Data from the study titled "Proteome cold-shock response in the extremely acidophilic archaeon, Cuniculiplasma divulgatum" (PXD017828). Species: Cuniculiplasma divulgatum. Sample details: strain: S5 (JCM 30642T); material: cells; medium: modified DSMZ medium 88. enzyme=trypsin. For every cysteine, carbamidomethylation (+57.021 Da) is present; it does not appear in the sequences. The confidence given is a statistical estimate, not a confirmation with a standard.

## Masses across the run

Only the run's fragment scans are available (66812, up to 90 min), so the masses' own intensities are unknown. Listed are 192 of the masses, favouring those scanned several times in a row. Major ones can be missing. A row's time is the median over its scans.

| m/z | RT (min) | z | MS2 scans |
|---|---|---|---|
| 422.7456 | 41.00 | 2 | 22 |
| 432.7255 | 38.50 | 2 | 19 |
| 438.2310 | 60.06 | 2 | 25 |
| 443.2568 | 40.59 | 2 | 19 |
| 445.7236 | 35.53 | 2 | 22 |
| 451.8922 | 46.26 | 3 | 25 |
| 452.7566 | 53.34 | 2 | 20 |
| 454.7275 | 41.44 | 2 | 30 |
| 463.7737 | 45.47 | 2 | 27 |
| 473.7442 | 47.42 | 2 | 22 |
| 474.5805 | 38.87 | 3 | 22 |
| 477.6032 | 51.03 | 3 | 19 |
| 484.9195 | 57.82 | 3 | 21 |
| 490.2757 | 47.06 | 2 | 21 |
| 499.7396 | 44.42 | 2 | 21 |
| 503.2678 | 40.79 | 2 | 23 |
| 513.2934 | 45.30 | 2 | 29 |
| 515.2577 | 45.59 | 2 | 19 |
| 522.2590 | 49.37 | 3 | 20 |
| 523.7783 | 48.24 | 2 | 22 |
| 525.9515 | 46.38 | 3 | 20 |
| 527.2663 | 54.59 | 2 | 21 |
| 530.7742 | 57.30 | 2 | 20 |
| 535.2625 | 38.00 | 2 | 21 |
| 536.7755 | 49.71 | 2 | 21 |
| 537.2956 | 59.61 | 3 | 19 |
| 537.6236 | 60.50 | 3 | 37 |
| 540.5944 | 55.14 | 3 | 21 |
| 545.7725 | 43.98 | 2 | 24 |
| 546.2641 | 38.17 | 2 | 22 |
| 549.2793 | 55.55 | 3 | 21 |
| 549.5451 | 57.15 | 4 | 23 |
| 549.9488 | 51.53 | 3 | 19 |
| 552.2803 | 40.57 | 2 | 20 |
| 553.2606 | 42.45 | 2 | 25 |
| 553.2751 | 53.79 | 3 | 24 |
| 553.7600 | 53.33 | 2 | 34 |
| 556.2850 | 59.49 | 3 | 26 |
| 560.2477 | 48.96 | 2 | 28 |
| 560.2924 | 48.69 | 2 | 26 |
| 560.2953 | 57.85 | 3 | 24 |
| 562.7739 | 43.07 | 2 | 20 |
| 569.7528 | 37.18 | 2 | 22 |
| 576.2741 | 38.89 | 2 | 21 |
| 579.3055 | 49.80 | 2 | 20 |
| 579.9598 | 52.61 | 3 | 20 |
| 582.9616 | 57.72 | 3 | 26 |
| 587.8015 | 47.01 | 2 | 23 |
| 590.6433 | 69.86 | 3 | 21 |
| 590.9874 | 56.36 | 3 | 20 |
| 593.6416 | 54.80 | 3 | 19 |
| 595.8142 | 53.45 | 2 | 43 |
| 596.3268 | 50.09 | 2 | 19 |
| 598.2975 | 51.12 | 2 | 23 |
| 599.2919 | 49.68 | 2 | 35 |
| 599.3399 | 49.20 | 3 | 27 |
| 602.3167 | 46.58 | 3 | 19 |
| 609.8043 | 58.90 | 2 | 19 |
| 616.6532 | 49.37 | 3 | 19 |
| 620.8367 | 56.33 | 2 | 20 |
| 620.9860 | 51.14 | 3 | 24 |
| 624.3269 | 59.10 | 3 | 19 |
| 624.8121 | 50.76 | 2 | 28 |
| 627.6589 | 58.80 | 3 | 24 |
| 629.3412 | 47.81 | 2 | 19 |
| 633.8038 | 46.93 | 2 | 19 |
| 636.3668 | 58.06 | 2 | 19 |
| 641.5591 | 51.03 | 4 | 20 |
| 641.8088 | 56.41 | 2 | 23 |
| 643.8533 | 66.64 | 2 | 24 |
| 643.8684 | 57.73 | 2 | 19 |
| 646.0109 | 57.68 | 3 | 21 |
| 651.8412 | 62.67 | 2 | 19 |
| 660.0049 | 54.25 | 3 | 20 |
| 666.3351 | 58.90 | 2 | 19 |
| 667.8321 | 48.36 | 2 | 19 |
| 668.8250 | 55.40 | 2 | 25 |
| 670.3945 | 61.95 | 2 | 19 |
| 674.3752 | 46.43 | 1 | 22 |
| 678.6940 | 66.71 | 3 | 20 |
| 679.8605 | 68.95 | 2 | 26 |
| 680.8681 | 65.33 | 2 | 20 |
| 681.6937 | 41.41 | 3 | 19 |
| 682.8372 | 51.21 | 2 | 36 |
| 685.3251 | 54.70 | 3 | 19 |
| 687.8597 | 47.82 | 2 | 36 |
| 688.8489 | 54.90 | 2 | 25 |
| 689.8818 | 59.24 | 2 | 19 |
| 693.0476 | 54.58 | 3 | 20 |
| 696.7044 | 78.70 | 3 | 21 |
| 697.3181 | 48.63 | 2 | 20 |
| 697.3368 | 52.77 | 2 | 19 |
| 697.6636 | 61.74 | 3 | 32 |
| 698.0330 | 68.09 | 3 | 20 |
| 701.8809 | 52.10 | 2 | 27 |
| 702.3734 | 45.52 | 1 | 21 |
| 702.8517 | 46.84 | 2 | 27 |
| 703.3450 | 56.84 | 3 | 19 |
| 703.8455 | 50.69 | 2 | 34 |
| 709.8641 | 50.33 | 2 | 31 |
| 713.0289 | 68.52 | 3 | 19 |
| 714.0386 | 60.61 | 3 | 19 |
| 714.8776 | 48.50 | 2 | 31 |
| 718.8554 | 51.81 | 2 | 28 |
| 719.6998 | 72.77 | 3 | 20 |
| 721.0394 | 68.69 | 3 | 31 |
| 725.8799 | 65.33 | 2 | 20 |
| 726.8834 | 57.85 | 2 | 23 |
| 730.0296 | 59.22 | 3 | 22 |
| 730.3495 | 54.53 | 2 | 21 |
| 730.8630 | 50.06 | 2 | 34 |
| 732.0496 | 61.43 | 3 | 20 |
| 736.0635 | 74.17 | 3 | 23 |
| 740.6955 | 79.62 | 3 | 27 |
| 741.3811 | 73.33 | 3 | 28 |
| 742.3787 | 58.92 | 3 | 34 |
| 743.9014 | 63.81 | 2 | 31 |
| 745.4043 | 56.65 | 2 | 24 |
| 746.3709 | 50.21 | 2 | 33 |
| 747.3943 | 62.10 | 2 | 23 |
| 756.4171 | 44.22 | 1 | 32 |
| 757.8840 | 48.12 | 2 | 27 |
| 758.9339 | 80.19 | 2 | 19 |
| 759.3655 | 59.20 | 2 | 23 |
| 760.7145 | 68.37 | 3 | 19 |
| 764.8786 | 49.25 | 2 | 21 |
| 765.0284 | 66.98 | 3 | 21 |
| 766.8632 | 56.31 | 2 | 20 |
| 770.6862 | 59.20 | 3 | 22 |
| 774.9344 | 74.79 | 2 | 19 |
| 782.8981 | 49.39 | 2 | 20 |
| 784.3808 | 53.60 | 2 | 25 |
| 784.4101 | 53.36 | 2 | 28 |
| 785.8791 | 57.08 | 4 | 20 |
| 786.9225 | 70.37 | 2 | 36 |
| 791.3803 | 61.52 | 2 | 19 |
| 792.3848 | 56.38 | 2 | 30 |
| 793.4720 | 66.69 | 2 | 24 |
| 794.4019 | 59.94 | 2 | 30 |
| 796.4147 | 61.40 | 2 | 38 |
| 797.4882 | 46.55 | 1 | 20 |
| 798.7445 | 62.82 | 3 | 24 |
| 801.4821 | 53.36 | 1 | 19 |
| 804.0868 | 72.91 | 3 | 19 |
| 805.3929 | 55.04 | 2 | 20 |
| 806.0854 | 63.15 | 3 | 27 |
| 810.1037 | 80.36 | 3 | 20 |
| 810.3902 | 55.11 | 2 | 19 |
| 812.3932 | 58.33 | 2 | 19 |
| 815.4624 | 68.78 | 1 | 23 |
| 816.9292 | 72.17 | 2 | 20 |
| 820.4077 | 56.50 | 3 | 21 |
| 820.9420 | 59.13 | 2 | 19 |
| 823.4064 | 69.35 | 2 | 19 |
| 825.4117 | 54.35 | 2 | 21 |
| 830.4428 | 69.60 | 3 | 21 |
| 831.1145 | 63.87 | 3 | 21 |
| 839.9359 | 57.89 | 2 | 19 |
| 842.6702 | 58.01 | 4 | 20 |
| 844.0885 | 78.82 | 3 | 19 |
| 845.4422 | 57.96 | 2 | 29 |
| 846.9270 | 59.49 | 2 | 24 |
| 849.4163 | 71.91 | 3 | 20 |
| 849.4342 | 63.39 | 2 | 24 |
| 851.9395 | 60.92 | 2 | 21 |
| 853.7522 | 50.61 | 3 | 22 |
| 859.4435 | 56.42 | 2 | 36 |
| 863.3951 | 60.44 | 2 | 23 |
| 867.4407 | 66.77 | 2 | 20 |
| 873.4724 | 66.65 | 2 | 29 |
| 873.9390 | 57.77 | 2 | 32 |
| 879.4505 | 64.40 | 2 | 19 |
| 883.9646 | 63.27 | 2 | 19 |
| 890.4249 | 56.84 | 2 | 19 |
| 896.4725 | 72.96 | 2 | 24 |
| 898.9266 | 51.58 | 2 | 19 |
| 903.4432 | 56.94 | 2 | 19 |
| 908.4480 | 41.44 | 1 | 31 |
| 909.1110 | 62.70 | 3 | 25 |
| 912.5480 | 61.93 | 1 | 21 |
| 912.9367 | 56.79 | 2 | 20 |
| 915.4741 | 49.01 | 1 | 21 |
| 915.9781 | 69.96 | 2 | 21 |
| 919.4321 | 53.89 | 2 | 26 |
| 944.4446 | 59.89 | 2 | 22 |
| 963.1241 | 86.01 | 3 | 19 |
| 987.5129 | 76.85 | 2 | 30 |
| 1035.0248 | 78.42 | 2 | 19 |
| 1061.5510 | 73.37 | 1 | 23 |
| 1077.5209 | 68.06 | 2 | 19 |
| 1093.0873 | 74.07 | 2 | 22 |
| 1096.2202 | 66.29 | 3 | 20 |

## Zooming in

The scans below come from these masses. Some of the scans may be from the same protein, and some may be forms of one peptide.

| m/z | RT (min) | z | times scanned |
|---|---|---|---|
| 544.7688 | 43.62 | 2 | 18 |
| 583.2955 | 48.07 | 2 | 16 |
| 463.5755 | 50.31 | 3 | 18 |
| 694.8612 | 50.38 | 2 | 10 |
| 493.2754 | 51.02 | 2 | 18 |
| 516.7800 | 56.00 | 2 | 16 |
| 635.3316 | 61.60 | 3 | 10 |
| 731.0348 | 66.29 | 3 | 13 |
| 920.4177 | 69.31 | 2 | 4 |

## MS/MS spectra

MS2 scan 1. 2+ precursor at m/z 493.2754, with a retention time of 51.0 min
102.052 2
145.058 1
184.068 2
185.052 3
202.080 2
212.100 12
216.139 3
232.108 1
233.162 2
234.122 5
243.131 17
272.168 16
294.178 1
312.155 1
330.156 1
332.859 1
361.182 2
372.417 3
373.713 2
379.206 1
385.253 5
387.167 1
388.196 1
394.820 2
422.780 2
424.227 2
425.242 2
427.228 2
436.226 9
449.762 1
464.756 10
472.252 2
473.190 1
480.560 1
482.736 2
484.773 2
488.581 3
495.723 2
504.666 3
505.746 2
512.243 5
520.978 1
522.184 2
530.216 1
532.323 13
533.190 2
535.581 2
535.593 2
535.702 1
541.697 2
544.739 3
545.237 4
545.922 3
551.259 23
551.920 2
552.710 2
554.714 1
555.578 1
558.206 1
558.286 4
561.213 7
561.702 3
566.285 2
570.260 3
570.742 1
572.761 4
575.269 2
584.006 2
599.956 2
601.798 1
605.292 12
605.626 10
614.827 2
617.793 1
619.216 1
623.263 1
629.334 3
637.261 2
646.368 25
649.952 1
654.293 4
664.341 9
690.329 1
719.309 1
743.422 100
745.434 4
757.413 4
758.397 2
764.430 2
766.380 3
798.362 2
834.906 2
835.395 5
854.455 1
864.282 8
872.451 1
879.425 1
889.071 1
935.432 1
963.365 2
Plausible peptides: {"IEPNFIPR": "99%"}
From: Exosome complex component Rrp42 (rrp42, A0A1R4A5G2)
Interpreted peaks: 272.168 -> y2; 385.253 -> y3; 532.323 -> y4; 646.368 -> y5; 743.422 -> y6; 872.451 -> y7; 243.131 -> b2; 629.334 -> y5-NH3; 854.455 -> y7-H2O; 436.226 -> b4-H2O; 484.773 -> p-NH3++; 212.100 -> PN internal; 472.252 -> PNFI internal

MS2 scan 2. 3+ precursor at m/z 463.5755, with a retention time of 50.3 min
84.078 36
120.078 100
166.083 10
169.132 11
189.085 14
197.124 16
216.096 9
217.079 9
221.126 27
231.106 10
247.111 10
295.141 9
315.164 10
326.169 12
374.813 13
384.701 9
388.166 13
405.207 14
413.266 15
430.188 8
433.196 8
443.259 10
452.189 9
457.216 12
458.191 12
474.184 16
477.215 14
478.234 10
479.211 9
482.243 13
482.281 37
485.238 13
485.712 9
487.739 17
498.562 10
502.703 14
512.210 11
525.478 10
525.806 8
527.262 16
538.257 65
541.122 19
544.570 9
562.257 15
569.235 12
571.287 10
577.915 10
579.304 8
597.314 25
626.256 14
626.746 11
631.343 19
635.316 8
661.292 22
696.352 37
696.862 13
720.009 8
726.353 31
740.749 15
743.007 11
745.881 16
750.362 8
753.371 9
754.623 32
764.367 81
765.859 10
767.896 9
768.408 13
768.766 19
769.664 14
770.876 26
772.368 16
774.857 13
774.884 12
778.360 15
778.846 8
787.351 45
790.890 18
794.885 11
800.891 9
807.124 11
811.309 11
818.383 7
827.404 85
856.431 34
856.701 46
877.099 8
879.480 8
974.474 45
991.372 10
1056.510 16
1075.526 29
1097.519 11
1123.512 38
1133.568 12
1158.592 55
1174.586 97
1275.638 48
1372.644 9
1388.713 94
Plausible peptides: {"LTVTFTEDGHIR": "99%"}
From: Exosome complex component Rrp42 (rrp42, A0A1R4A5G2)
Interpreted peaks: 482.281 -> y4; 597.314 -> y5; 726.353 -> y6; 827.404 -> y7; 974.474 -> y8; 487.739 -> y8++; 1075.526 -> y9; 538.257 -> y9++; 1174.586 -> y10; 1275.638 -> y11; 579.304 -> y5-H2O; 405.207 -> y7-H2O++; 1388.713 -> p

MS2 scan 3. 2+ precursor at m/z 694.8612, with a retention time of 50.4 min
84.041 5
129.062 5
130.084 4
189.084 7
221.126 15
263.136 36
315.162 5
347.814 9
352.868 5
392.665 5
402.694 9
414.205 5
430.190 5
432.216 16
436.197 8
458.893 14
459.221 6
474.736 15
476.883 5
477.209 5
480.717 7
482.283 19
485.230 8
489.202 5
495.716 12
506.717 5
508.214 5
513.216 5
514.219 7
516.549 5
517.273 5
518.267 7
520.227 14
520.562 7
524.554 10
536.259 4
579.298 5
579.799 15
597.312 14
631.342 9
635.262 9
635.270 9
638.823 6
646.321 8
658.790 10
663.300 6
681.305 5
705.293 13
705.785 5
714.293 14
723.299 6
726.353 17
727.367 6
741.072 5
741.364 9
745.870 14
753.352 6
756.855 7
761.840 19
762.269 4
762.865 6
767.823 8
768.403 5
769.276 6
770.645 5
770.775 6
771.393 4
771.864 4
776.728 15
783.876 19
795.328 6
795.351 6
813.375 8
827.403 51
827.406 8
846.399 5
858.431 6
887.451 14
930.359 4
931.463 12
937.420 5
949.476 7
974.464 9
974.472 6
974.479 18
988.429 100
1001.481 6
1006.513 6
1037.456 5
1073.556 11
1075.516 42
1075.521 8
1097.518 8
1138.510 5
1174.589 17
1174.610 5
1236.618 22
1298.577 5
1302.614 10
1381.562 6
Same neutral mass as scan 2, in a different charge state and at about the same time. Shared peaks include that scan's y4, y5, y6, y7, y8, y9 and y10.
Plausible peptides: {"LTVTFTEDGHIR": "99%"}
From: Exosome complex component Rrp42 (rrp42, A0A1R4A5G2)
Interpreted peaks: 482.283 -> y4; 597.312 -> y5; 726.353 -> y6; 827.403 -> y7; 414.205 -> y7++; 974.472 -> y8; 1075.516 -> y9; 1174.589 -> y10; 579.298 -> y5-H2O

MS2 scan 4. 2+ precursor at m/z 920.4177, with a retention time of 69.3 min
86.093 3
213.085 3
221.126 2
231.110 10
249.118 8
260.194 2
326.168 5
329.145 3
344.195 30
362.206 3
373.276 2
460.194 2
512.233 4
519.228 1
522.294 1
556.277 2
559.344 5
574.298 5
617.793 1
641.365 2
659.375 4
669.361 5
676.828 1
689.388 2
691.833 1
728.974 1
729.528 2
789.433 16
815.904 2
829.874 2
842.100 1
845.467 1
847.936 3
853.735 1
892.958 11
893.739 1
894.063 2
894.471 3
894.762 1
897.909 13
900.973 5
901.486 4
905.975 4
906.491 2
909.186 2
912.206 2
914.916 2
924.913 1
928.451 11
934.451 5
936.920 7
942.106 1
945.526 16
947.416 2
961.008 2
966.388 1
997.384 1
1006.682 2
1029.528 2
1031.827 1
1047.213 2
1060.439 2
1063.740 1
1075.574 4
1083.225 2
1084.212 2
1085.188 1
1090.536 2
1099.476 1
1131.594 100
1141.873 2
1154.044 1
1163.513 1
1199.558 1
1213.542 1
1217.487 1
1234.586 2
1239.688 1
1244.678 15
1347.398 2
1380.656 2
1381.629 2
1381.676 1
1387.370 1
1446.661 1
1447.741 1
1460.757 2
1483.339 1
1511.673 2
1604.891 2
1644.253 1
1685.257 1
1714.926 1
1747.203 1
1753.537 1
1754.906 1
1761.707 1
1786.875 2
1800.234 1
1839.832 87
Plausible peptides: {"EVYANNSREVFYHDP": "40%"}
From: Uncharacterized protein (CPM_1649, A0A1R4A8Z4), if the peptide is right
Interpreted peaks: 934.451 -> b8; 213.085 -> y2-H2O; 1839.832 -> p

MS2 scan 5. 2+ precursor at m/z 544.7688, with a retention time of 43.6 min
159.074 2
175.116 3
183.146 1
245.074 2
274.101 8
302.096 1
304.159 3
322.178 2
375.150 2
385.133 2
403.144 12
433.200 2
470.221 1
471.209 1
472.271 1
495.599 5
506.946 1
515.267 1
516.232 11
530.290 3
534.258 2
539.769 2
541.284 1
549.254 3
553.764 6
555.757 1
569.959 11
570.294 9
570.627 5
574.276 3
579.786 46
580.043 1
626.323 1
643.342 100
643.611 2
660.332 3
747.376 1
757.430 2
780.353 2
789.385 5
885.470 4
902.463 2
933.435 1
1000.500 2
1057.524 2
Plausible peptides: {"GEIEELENR": "90%"}
From: fructose-bisphosphatase (CSP5_1504, A0A1N5VT67)
Interpreted peaks: 175.116 -> y1; 660.332 -> y5; 789.385 -> y6; 902.463 -> y7; 159.074 -> a2

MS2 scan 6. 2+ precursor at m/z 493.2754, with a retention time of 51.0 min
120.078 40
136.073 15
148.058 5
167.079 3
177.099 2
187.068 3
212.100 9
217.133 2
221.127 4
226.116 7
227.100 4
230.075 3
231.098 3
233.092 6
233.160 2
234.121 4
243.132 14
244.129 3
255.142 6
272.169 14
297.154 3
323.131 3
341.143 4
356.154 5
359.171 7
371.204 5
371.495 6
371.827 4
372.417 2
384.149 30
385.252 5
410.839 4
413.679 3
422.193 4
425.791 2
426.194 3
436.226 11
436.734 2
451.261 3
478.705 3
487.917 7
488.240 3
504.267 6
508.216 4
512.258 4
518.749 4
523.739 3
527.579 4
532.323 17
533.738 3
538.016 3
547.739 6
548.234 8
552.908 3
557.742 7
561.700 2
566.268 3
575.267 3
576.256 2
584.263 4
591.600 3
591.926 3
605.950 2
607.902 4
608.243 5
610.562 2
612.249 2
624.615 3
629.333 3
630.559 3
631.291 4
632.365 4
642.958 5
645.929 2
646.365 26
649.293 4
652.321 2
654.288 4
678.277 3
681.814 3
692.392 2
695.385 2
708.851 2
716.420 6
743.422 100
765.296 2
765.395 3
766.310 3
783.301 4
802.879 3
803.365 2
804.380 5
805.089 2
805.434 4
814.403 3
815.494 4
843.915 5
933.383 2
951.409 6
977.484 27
Same precursor as scan 1 and at about the same time. Shared peaks include scan 1's b2, y2, y3, y4, y5 and y6.
Plausible peptides: {"IEPNFIPR": "99%"}
From: Exosome complex component Rrp42 (rrp42, A0A1R4A5G2)
Interpreted peaks: 272.169 -> y2; 385.252 -> y3; 532.323 -> y4; 646.365 -> y5; 743.422 -> y6; 436.734 -> y7++; 243.132 -> b2; 255.142 -> y2-NH3; 629.333 -> y5-NH3; 436.226 -> b4-H2O; 584.263 -> b5-NH3; 323.131 -> EPN-H2O internal; 341.143 -> EPN internal; 359.171 -> PNF internal

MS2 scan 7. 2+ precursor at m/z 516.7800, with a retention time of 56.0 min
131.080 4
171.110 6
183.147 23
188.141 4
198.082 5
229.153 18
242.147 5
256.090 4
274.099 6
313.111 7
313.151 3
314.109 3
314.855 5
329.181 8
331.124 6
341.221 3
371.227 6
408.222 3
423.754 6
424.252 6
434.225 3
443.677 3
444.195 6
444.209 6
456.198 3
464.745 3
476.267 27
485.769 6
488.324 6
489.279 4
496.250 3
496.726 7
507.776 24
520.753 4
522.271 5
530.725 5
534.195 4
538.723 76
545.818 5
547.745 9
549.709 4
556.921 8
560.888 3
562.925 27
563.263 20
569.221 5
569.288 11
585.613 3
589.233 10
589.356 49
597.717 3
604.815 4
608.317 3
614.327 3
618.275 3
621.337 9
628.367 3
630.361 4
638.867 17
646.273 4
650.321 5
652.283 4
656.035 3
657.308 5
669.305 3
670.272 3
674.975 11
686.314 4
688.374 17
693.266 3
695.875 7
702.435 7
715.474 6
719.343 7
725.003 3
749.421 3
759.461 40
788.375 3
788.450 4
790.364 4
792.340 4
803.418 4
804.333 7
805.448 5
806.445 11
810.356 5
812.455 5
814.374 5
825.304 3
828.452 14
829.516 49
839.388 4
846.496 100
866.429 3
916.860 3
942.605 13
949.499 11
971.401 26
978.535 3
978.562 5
Plausible peptides: {"DASGILSEIK": "99%"}
From: Exosome complex component Rrp42 (rrp42, A0A1R4A5G2)
Interpreted peaks: 476.267 -> y4; 589.356 -> y5; 702.435 -> y6; 759.461 -> y7; 846.496 -> y8; 423.754 -> y8++; 274.099 -> b3; 331.124 -> b4; 444.209 -> b5; 371.227 -> y3-H2O; 256.090 -> b3-H2O; 313.111 -> b4-H2O; 507.776 -> p-H2O++; 329.181 -> ASGI internal

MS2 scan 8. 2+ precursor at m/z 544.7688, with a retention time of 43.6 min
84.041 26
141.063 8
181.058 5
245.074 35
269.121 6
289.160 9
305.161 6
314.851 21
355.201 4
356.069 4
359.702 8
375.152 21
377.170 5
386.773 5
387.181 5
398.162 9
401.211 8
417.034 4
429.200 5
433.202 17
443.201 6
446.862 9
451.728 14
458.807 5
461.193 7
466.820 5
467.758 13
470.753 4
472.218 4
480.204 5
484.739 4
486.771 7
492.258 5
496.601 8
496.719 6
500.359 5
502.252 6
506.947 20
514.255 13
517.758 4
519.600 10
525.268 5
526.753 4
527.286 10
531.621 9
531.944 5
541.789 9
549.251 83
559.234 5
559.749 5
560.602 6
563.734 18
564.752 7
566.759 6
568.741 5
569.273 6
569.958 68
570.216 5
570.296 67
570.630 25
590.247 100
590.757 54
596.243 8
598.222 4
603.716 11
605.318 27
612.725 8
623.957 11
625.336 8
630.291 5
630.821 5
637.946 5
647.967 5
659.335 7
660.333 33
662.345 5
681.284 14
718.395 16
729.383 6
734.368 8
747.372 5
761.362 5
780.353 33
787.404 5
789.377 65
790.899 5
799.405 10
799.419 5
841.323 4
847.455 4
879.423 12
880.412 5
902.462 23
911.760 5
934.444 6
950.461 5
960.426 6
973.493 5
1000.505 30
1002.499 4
The same precursor as scan 5 and at about the same time. Shared peaks include that scan's y5, y6 and y7.
Plausible peptides: {"GEIEELENR": "90%"}
From: fructose-bisphosphatase (CSP5_1504, A0A1N5VT67)
Interpreted peaks: 289.160 -> y2; 660.333 -> y5; 789.377 -> y6; 902.462 -> y7; 429.200 -> b4

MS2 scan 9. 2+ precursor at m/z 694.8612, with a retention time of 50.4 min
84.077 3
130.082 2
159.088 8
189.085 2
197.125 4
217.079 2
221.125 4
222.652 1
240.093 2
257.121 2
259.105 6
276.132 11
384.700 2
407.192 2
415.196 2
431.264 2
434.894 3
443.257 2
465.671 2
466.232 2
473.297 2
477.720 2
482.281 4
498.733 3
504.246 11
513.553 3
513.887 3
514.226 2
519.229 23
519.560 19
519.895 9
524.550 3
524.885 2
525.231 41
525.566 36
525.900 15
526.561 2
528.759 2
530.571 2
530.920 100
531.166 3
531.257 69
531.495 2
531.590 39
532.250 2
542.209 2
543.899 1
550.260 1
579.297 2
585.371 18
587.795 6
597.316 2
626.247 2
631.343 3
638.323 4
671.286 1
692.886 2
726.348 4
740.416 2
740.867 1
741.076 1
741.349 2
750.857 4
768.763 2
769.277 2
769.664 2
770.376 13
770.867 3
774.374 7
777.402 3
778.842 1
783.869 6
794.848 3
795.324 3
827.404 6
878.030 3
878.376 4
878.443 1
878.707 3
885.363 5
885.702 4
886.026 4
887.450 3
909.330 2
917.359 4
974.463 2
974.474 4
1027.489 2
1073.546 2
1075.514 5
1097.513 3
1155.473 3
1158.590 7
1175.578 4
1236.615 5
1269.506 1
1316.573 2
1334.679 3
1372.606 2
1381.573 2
Same precursor as scan 3 and at about the same time. The peaks in common include scan 3's y4, y5, y6, y7, y8 and y9.
Plausible peptides: {"LTVTFTEDGHIR": "90%"}
From: Exosome complex component Rrp42 (rrp42, A0A1R4A5G2)
Interpreted peaks: 482.281 -> y4; 597.316 -> y5; 726.348 -> y6; 827.404 -> y7; 974.474 -> y8; 1075.514 -> y9; 587.795 -> y10++; 638.323 -> y11++; 579.297 -> y5-H2O; 197.125 -> b2-H2O

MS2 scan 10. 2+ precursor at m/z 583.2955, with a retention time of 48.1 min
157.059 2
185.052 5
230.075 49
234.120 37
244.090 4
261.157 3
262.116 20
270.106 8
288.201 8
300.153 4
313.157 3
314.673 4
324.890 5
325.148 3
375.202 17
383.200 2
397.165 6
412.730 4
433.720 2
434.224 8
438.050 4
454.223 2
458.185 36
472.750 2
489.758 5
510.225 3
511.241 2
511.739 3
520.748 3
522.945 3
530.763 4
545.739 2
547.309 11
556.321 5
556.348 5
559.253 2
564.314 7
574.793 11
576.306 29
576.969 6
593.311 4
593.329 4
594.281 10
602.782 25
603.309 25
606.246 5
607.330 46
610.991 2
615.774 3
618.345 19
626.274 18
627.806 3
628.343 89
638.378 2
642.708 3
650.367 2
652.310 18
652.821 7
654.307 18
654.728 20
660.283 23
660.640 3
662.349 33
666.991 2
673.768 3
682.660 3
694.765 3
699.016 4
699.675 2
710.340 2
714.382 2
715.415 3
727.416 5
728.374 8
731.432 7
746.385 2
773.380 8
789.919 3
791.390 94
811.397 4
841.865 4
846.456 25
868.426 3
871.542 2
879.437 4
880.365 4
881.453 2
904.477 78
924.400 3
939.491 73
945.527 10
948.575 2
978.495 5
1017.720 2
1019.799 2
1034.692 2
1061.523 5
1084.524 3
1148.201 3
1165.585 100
Plausible peptides: {"NFIETGSEIR": "90%"}
From: fructose-bisphosphatase (CSP5_1504, A0A1N5VT67)
Interpreted peaks: 288.201 -> y2; 662.349 -> y6; 791.390 -> y7; 904.477 -> y8; 262.116 -> b2; 375.202 -> b3; 773.380 -> y7-H2O; 234.120 -> a2; 574.793 -> p-NH3++; 1165.585 -> p

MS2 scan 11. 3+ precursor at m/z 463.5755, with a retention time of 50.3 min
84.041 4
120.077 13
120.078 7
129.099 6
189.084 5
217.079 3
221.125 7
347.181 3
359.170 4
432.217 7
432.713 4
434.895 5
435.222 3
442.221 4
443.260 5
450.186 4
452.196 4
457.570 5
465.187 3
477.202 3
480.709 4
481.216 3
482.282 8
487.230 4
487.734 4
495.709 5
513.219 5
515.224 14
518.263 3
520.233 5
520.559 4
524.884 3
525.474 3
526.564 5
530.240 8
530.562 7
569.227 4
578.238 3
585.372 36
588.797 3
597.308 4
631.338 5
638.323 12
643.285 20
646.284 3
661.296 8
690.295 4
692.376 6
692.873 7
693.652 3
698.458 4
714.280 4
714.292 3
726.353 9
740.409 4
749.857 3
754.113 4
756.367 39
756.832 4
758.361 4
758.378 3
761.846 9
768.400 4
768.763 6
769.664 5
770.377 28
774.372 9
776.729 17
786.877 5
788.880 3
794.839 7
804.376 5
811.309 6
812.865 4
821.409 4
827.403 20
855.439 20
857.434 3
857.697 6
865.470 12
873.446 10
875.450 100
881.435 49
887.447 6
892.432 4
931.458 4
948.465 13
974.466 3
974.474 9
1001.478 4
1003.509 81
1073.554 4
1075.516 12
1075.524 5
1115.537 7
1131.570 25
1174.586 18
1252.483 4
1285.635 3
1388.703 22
Same precursor as scan 2 and at about the same time. Shared peaks include that scan's y4, y5, y6, y7, y8, y8++, y9 and y10.
Plausible peptides: {"LTVTFTEDGHIR": "90%"}
From: Exosome complex component Rrp42 (rrp42, A0A1R4A5G2)
Interpreted peaks: 482.282 -> y4; 597.308 -> y5; 726.353 -> y6; 827.403 -> y7; 974.466 -> y8; 487.734 -> y8++; 1075.516 -> y9; 1174.586 -> y10; 638.323 -> y11++; 457.570 -> p-H2O+++; 120.078 -> Imm-F

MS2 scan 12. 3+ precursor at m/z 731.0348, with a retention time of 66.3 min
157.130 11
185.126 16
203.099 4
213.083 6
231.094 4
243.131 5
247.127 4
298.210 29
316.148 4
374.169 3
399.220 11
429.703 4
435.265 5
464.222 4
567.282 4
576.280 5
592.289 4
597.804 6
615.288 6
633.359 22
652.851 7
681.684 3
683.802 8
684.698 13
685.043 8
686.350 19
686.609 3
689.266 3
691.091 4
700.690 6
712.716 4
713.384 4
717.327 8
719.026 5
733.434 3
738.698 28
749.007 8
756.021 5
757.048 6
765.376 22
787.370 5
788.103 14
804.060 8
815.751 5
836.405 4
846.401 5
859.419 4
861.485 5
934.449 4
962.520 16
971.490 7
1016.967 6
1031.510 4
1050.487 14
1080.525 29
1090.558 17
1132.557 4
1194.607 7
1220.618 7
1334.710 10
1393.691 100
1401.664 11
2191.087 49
Plausible peptides: {"SHASVVYNLEETEVPEFLK": "90%"}
From: fructose-bisphosphatase (CSP5_1504, A0A1N5VT67)
Interpreted peaks: 633.359 -> y5; 861.485 -> y7; 962.520 -> y8; 1220.618 -> y10; 429.703 -> b8++; 971.490 -> b9; 615.288 -> b11++; 464.222 -> b5-H2O; 2191.087 -> p

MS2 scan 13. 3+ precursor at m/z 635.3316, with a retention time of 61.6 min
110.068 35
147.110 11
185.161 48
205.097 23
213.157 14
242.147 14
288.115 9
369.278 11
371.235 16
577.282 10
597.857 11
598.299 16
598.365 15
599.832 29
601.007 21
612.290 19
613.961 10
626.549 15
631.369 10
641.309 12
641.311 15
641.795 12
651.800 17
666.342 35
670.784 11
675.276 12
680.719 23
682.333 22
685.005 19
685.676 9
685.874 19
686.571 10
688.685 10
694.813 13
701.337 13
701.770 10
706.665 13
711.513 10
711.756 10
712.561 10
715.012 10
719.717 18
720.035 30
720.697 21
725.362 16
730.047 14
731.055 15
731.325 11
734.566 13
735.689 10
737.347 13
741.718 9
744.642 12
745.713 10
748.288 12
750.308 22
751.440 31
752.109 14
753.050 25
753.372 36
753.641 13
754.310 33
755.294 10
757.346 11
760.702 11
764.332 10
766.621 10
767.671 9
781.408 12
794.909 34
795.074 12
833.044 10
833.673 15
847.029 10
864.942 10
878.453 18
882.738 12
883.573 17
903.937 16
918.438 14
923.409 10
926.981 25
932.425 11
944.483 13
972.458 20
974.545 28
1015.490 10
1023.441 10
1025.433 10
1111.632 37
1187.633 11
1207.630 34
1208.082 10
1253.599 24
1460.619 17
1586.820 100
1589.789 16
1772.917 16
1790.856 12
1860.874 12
Plausible peptides: no reliable match

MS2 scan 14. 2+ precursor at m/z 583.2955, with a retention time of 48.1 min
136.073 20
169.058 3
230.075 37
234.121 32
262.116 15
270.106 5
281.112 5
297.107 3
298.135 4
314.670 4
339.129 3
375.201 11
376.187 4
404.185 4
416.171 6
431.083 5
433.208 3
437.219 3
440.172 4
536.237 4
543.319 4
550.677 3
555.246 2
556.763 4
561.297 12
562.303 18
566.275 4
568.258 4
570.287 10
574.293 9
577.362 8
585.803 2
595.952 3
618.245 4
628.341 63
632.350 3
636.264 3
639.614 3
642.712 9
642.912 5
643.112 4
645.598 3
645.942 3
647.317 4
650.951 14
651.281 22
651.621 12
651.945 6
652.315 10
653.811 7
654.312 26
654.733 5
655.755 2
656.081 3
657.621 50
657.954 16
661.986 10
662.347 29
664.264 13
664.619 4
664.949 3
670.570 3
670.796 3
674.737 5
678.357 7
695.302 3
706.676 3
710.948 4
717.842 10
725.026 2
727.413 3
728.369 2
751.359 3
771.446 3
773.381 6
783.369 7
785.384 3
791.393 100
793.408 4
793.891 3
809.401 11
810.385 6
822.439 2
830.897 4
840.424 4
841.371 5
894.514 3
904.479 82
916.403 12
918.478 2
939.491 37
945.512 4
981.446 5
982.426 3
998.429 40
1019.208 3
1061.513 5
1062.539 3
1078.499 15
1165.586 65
The same precursor as scan 10 and at about the same time. The peaks in common include scan 10's b2, b3, y6, y7 and y8.
Plausible peptides: {"NFIETGSEIR": "90%"}
From: fructose-bisphosphatase (CSP5_1504, A0A1N5VT67)
Interpreted peaks: 561.297 -> y5; 662.347 -> y6; 791.393 -> y7; 904.479 -> y8; 262.116 -> b2; 375.201 -> b3; 773.381 -> y7-H2O; 234.121 -> a2; 574.293 -> p-H2O++; 1165.586 -> p

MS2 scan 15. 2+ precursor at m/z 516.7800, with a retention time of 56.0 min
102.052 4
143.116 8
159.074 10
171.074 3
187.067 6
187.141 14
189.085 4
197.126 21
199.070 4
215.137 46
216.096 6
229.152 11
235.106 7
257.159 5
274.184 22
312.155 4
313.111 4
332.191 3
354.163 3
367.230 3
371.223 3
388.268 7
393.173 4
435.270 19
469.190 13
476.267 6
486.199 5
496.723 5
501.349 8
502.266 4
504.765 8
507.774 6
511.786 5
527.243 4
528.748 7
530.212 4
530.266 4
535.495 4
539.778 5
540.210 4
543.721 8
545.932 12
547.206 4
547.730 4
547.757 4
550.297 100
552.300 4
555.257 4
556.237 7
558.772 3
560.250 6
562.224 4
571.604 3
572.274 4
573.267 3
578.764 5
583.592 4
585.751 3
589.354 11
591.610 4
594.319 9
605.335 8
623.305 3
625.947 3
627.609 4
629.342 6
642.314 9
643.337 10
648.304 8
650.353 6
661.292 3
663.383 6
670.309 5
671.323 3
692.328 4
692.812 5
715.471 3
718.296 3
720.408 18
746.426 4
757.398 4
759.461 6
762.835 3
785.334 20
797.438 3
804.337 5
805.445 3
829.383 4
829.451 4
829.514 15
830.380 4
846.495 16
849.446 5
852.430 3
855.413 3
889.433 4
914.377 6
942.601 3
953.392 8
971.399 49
The same precursor as scan 7 and at about the same time. Shared peaks include scan 7's y4, y5, y7 and y8.
Plausible peptides: {"DASGILSEIK": "90%"}
From: Exosome complex component Rrp42 (rrp42, A0A1R4A5G2)
Interpreted peaks: 476.267 -> y4; 589.354 -> y5; 759.461 -> y7; 846.495 -> y8; 371.223 -> y3-H2O; 829.451 -> y8-NH3; 313.111 -> b4-H2O; 159.074 -> a2; 507.774 -> p-H2O++

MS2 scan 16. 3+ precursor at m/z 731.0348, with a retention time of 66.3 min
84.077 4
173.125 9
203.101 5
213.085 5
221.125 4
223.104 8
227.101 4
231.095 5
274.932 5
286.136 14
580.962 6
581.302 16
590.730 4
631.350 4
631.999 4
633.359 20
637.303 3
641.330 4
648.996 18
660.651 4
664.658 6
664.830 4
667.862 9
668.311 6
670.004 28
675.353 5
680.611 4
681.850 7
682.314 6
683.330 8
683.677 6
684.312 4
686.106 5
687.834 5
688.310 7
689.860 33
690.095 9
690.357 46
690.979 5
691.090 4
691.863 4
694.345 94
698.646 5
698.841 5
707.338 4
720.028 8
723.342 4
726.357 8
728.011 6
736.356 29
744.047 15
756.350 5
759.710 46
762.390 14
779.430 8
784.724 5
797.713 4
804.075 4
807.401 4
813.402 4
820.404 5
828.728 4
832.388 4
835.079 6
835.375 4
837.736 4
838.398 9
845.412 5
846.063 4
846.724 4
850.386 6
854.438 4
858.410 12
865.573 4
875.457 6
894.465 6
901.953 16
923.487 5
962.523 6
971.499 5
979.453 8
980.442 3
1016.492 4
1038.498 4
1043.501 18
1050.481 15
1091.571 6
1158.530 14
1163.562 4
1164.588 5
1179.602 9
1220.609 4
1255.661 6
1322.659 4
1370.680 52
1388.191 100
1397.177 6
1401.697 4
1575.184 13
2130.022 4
Same precursor as scan 12 and at about the same time. Shared peaks include scan 12's b9, y5, y8 and y10.
Plausible peptides: {"SHASVVYNLEETEVPEFLK": "90%"}
From: fructose-bisphosphatase (CSP5_1504, A0A1N5VT67)
Interpreted peaks: 633.359 -> y5; 962.523 -> y8; 1091.571 -> y9; 1220.609 -> y10; 581.302 -> b6; 858.410 -> b8; 971.499 -> b9; 726.357 -> b7-H2O

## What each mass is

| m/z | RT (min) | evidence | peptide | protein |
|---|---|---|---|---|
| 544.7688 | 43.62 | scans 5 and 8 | GEIEELENR | fructose-bisphosphatase (A0A1N5VT67) |
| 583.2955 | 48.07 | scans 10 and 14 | NFIETGSEIR | fructose-bisphosphatase (A0A1N5VT67) |
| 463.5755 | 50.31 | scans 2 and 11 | LTVTFTEDGHIR | rrp42 |
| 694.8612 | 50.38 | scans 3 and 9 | LTVTFTEDGHIR | rrp42 |
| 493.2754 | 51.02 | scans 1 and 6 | IEPNFIPR | rrp42 |
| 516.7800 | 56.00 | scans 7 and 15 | DASGILSEIK | rrp42 |
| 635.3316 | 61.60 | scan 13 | not assigned | - |
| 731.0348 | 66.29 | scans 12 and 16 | SHASVVYNLEETEVPEFLK | fructose-bisphosphatase (A0A1N5VT67) |
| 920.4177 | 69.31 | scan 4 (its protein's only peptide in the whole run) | EVYANNSREVFYHDP (only a guess) | Uncharacterized protein (A0A1R4A8Z4), if the peptide is right (rests on one peptide) |

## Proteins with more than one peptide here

- Scans 1, 2, 3, 6, 7, 9, 11 and 15: 3 peptides of Exosome complex component Rrp42 (rrp42, A0A1R4A5G2). These scans cover residues 4-13, 40-47 and 213-224 of its 261 residues.
- Scans 5, 8, 10, 12, 14 and 16: 3 peptides of fructose-bisphosphatase (CSP5_1504, A0A1N5VT67). These scans cover residues 6-15, 148-166 and 250-258 of its 258 residues.